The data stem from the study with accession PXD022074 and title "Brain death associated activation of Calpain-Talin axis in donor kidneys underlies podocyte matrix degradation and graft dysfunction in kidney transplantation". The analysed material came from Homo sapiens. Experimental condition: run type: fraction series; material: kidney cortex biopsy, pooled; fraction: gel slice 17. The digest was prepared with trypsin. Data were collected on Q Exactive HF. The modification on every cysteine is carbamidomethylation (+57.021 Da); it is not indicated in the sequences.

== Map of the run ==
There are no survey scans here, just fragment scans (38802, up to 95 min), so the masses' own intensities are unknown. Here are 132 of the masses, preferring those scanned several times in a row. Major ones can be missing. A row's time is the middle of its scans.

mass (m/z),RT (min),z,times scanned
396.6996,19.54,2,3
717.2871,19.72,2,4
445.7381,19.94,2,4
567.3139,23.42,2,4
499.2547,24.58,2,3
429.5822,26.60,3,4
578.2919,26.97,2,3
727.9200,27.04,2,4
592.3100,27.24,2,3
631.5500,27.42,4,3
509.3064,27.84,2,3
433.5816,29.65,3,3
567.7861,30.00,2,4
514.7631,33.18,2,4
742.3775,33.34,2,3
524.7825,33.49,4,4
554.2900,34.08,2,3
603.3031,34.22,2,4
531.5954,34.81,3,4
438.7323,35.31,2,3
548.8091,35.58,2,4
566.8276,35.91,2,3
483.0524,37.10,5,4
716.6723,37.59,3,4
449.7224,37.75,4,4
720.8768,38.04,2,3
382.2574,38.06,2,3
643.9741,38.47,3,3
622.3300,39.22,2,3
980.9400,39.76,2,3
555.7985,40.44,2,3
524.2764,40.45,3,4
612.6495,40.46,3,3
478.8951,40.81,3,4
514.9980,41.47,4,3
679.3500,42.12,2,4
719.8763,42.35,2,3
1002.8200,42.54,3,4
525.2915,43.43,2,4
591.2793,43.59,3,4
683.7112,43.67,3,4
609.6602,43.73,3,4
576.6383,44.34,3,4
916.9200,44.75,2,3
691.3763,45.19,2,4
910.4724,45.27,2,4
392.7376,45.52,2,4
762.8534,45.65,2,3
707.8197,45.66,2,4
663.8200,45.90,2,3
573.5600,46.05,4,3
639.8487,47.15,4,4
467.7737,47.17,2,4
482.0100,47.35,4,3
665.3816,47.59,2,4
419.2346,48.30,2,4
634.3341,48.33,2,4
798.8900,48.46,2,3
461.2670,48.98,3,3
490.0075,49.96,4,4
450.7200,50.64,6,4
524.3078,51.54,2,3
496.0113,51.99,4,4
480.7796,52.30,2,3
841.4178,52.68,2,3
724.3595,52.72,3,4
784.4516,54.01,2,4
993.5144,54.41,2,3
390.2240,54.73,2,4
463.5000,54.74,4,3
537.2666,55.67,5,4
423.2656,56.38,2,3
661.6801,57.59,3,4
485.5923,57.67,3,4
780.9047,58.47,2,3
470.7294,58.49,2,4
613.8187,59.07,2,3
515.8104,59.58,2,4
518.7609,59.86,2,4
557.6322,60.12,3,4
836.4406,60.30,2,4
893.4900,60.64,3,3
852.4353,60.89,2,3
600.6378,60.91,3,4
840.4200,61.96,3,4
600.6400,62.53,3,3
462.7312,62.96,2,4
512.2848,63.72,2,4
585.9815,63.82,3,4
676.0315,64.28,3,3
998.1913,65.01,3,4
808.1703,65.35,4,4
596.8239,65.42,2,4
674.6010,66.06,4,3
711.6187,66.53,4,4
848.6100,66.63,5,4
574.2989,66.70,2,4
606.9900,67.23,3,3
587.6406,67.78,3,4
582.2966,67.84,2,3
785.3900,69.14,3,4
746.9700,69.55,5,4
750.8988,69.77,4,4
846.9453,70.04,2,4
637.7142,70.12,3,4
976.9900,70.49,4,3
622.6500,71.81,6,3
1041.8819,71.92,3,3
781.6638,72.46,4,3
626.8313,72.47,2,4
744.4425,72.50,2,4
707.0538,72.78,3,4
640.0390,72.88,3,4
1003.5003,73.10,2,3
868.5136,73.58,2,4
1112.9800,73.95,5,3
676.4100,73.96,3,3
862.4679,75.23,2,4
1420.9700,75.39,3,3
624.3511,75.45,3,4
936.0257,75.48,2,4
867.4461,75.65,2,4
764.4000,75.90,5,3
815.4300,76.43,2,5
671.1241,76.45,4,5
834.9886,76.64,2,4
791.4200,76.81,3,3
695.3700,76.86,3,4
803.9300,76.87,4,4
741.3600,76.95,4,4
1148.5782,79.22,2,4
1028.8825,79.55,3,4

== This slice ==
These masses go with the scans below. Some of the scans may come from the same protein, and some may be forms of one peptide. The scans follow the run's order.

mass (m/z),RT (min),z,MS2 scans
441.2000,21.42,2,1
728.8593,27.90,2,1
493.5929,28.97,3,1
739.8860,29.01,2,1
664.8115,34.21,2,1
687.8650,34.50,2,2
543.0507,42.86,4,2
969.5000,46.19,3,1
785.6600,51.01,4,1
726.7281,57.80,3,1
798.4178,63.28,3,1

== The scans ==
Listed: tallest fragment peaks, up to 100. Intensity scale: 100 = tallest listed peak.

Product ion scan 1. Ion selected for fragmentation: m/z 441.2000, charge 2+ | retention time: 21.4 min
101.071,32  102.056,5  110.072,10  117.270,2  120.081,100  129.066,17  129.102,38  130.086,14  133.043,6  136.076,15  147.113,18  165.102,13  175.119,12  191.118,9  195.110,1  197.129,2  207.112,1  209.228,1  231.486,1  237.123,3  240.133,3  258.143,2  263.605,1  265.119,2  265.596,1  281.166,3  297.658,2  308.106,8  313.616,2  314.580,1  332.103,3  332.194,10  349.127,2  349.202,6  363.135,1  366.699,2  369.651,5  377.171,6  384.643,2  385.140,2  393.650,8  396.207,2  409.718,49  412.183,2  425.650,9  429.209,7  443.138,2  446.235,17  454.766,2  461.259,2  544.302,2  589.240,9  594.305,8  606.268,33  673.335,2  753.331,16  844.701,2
Suggested sequence: GAFCNGQK
Estimated probability: 0.99
Peaks accounted for: 120.081 -> F immonium, 129.102 -> y1-H2O+, 606.268 -> y5+, 101.071 -> a2+, 147.113 -> y1+, 446.235 -> y4+, 129.066 -> b2+, 753.331 -> y6+, 130.086 -> y1-NH3+, 332.194 -> y3+, 589.240 -> y5-NH3+, 308.106 -> internal-FC, 429.209 -> y4-NH3+, 133.043 -> C(cam) immonium, 377.171 -> y6++, 332.103 -> internal-CNG, 258.143 -> y2-NH3+

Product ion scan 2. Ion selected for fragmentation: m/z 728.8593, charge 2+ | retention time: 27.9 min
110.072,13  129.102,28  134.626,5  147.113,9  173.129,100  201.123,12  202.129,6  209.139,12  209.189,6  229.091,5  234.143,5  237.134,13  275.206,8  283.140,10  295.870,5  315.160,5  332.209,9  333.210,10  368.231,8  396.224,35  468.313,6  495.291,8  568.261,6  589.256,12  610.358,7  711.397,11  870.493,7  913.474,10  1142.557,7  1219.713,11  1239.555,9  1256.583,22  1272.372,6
Suggested sequence: SINNDTTYCIKK
Estimated probability: 0.99
Peaks accounted for: 173.129 -> a2+, 129.102 -> y1-H2O+, 1256.583 -> y10+, 201.123 -> b2+, 711.397 -> y5+, 913.474 -> y7+, 147.113 -> y1+, 1239.555 -> y10-NH3+, 275.206 -> y2+, 1142.557 -> y9+

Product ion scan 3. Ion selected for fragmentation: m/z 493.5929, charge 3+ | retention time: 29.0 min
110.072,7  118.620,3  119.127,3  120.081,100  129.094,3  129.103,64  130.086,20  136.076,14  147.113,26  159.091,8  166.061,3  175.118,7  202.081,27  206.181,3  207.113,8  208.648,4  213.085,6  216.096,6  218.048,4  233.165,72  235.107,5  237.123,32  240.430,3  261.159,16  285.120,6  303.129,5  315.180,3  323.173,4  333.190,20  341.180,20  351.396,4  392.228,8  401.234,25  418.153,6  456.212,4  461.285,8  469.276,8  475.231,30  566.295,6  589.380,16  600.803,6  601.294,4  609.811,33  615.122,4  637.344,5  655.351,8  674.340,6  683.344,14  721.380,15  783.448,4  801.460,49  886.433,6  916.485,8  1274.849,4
Suggested sequence: IFSNTDPDKKWK
Estimated probability: 0.99
Peaks accounted for: 120.081 -> F immonium, 233.165 -> a2+, 129.103 -> y1-H2O+, 801.460 -> y6+, 609.811 -> y10++, 202.081 -> internal-SN, 147.113 -> y1+, 401.234 -> y6++, 333.190 -> y2+, 341.180 -> internal-PDK, 130.086 -> y1-NH3+, 261.159 -> b2+, 589.380 -> y4+, 683.344 -> y11++, 461.285 -> y3+, 392.228 -> y6-H2O++, 655.351 -> internal-PDKKW, 916.485 -> y7+, 469.276 -> internal-PDKK, 159.091 -> W immonium, 207.113 -> internal-FS-CO, 213.085 -> internal-DP, 418.153 -> internal-SNTD, 674.340 -> y11-H2O++, 566.295 -> y9++, 600.803 -> y10-H2O++, 285.120 -> internal-SNT-H2O, 216.096 -> internal-NT, 235.107 -> internal-FS, 303.129 -> internal-SNT, 783.448 -> y6-H2O+, 601.294 -> y10-NH3++, 315.180 -> y2-H2O+

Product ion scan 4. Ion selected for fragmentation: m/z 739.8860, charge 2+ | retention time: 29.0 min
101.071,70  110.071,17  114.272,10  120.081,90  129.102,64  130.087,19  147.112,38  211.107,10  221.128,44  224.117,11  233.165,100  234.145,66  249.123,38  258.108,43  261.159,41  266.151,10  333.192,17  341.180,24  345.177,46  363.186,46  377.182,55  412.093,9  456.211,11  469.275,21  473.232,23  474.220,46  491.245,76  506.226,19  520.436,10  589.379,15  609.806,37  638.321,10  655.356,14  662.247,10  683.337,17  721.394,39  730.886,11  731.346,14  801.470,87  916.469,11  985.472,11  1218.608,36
Same neutral mass as scan 3, at another charge and at about the same time. Shared peaks include scan 3's b2+, y1+, y2+, y4+, y6+, y10++ and y11++.
Suggested sequence: IFSNTDPDKKWK
Estimated probability: 0.99
Peaks accounted for: 233.165 -> a2+, 120.081 -> F immonium, 801.470 -> y6+, 129.102 -> y1-H2O+, 261.159 -> b2+, 147.112 -> y1+, 609.806 -> y10++, 1218.608 -> y10+, 341.180 -> internal-PDK, 469.275 -> internal-PDKK, 130.087 -> y1-NH3+, 333.192 -> y2+, 683.337 -> y11++, 589.379 -> y4+, 655.356 -> internal-PDKKW, 456.211 -> internal-DPDK, 730.886 -> precursor-H2O++

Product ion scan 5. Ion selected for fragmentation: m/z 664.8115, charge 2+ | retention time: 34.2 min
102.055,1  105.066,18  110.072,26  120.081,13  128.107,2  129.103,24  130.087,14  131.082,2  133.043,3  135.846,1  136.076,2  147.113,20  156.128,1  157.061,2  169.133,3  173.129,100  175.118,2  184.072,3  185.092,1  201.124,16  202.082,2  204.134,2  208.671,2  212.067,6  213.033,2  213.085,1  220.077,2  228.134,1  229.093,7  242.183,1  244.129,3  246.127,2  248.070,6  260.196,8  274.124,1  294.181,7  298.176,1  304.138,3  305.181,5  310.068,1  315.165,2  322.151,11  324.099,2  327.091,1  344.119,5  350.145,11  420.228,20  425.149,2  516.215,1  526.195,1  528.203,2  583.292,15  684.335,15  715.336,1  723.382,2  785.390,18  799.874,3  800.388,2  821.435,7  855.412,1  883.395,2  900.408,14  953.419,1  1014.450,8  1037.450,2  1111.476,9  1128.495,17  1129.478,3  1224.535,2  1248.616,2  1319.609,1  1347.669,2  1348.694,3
Compared with scan 2, the neutral mass is about 128.10 Da lighter. Recurring here: that scan's b2+ and y1+. Shifted by that mass: that scan's y5+ to 583.292 (y4+ here), y7+ to 785.390 (y6+ here), y9+ to 1014.450 (y8+ here), y10+ to 1128.495 (y9+ here).
Suggested sequence: SINNDTTYCIK
Estimated probability: 0.99
Peaks accounted for: 173.129 -> a2+, 129.103 -> y1-H2O+, 420.228 -> y3+, 147.113 -> y1+, 785.390 -> y6+, 1128.495 -> y9+, 201.124 -> b2+, 583.292 -> y4+, 684.335 -> y5+, 130.087 -> y1-NH3+, 900.408 -> y7+, 1111.476 -> y9-NH3+, 1014.450 -> y8+, 260.196 -> y2+, 229.093 -> internal-NN, 344.119 -> internal-NND, 133.043 -> C(cam) immonium, 315.165 -> b3+, 324.099 -> internal-YC, 883.395 -> y7-NH3+, 425.149 -> internal-TYC, 136.076 -> Y immonium, 1224.535 -> y10-NH3+, 228.134 -> internal-IN, 526.195 -> internal-TTYC

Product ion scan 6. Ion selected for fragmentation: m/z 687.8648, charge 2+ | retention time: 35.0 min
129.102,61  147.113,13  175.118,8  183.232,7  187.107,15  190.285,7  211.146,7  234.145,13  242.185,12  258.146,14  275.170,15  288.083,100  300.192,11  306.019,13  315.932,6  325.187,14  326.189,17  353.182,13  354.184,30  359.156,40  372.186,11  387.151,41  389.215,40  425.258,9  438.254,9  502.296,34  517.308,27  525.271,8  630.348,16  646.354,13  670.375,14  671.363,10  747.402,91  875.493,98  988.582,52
Suggested sequence: DGDVIKTEGATLR
Estimated probability: 0.99
Peaks accounted for: 288.083 -> b3+, 875.493 -> y8+, 747.402 -> y7+, 988.582 -> y9+, 387.151 -> b4+, 359.156 -> a4+, 517.308 -> y5+, 630.348 -> y12++, 646.354 -> y6+, 242.185 -> internal-IK, 438.254 -> y8++, 175.118 -> y1+

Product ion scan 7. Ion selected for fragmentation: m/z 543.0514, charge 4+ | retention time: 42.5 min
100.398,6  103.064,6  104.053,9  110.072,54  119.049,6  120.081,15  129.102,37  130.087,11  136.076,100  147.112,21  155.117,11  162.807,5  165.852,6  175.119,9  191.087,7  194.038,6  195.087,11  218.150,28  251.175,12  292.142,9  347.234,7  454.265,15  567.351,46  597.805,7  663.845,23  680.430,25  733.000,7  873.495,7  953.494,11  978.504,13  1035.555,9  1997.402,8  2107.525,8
Suggested sequence: [Delta:H(2)C(2)]-IKADIIYPGHGPVIHNAEAK
Estimated probability: 0.40
Peaks accounted for: 136.076 -> Y immonium, 110.072 -> H immonium, 567.351 -> b5+, 129.102 -> y1-H2O+, 218.150 -> y2+, 680.430 -> b6+, 663.845 -> y13++, 147.112 -> y1+, 454.265 -> b4+, 251.175 -> b2-NH3+, 130.087 -> y1-NH3+, 195.087 -> internal-GH, 1035.555 -> y10+, 292.142 -> internal-PGH

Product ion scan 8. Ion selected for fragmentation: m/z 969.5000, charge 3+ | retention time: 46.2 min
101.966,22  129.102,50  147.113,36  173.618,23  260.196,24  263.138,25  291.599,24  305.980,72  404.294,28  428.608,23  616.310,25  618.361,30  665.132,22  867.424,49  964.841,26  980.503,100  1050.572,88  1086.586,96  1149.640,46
Suggested sequence: NPQREEIIGNGEQQYVYLKDGDVIK picked at isotope +1
Estimated probability: 0.75
Could also be: NPQREEIIGN[Deamidated]GEQQYVYLKDGDVIK (confidence 0.10)
Either deamidation, or the instrument picked a heavier isotope.
Fragments explained for the first candidate: 980.503 -> b8+, 1050.572 -> y9+, 129.102 -> y1-H2O+, 867.424 -> b7+, 1149.640 -> y10+, 147.113 -> y1+, 263.138 -> internal-YV, 260.196 -> y2+

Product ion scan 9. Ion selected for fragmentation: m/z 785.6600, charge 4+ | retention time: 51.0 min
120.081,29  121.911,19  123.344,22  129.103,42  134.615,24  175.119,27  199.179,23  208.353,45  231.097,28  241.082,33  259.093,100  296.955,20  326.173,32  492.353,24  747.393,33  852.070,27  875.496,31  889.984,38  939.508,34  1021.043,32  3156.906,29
Suggested sequence: EEIIGNGEQQYVYLKDGDVIKTEGATLR picked at isotope +1
Estimated probability: 0.65
Could also be: EEIIGN[Deamidated]GEQQYVYLKDGDVIKTEGATLR (confidence 0.20)
Either deamidation, or the instrument picked a heavier isotope.
Fragments explained for the first candidate: 259.093 -> b2+, 889.984 -> y16++, 939.508 -> y17++, 241.082 -> b2-H2O+, 747.393 -> y7+, 1021.043 -> y18++, 875.496 -> y8+, 231.097 -> a2+, 175.119 -> y1+

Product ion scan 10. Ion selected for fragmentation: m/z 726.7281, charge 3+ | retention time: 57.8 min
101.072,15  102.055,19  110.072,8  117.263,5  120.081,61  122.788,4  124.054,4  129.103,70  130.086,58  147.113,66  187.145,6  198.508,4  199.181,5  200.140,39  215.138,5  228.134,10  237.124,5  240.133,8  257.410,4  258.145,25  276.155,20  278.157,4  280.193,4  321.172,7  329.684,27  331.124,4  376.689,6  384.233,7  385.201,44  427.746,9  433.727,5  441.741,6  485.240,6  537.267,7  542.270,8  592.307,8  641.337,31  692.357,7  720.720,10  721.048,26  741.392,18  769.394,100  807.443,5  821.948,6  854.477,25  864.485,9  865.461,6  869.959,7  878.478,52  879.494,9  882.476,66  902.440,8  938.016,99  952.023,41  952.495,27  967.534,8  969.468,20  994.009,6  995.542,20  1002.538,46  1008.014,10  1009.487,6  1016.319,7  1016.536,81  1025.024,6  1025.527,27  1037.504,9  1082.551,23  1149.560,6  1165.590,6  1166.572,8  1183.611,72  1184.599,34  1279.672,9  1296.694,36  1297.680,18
Suggested sequence: NIREQQILTLFRENFEK
Estimated probability: 0.99
Peaks accounted for: 769.394 -> b6+, 1016.536 -> b16++, 1183.611 -> y9+, 129.103 -> y1-H2O+, 882.476 -> b7+, 147.113 -> y1+, 120.081 -> F immonium, 130.086 -> y1-NH3+, 878.478 -> b14++, 385.201 -> b6++, 952.023 -> b15++, 200.140 -> a2+, 1296.694 -> y10+, 641.337 -> b5+, 721.048 -> precursor-NH3+++, 258.145 -> y2-H2O+, 1082.551 -> y8+, 969.468 -> y7+, 276.155 -> y2+, 102.055 -> E immonium, 101.072 -> Q immonium, 228.134 -> b2+, 720.720 -> precursor-H2O+++, 1008.014 -> b16-NH3++, 1279.672 -> y10-NH3+, 1166.572 -> y9-NH3+, 592.307 -> y9++, 542.270 -> internal-REQQ, 384.233 -> b3+, 537.267 -> y4+, 869.959 -> b14-NH3++, 321.172 -> b5++, 865.461 -> b7-NH3+, 376.689 -> b6-NH3++, 441.741 -> b7++, 187.145 -> internal-LT-CO, 485.240 -> y7++, 1165.590 -> y9-H2O+, 215.138 -> internal-LT

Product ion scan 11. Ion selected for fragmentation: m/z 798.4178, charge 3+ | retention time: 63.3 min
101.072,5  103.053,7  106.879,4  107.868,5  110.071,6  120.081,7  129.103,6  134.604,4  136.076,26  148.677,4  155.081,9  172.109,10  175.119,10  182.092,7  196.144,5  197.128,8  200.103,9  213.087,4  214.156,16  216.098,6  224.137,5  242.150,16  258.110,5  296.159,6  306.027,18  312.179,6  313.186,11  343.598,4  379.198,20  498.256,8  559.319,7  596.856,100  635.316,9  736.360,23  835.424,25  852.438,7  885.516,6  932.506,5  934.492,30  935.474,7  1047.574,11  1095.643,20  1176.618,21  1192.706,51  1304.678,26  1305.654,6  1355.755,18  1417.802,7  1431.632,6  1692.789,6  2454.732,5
Suggested sequence: QALTEFNTAIQEIVVTHWHR
Estimated probability: 0.99
Peaks accounted for: 934.492 -> y7+, 1304.678 -> y10+, 835.424 -> y6+, 736.360 -> y5+, 1176.618 -> y9+, 313.186 -> b3+, 1047.574 -> y8+, 172.109 -> a2+, 175.119 -> y1+, 635.316 -> y4+, 200.103 -> b2+, 498.256 -> y3+, 852.438 -> y14++, 182.092 -> b2-H2O+, 120.081 -> F immonium, 296.159 -> b3-NH3+, 312.179 -> y2+, 110.071 -> H immonium, 101.072 -> a1+

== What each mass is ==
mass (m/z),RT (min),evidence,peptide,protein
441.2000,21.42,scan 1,GAFCNGQK,IMPA1
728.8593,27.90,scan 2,SINNDTTYCIKK,LACTB2
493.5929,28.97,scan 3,IFSNTDPDKKWK,LACTB2
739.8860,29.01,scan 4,IFSNTDPDKKWK,LACTB2
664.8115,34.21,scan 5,SINNDTTYCIK,LACTB2
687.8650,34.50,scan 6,DGDVIKTEGATLR,LACTB2
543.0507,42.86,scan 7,[Delta:H(2)C(2)]-IKADIIYPGHGPVIHNAEAK (only a guess),"LACTB2, if the peptide is right"
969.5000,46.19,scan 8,NPQREEIIGNGEQQYVYLKDGDVIK picked at isotope +1 (uncertain),LACTB2
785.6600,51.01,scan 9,EEIIGNGEQQYVYLKDGDVIKTEGATLR picked at isotope +1 (uncertain),LACTB2
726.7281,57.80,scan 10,NIREQQILTLFRENFEK,LACTB2
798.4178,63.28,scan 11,QALTEFNTAIQEIVVTHWHR,LACTB2

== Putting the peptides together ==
- Scans 2, 3, 4, 5, 6, 8, 9, 10 and 11: 8 peptides of Endoribonuclease LACTB2 (LACTB2, Q53H82). These scans cover residues 61-80, 92-103, 107-138, 218-234 and 274-285 of its 288 residues. Scan 7 may belong here too.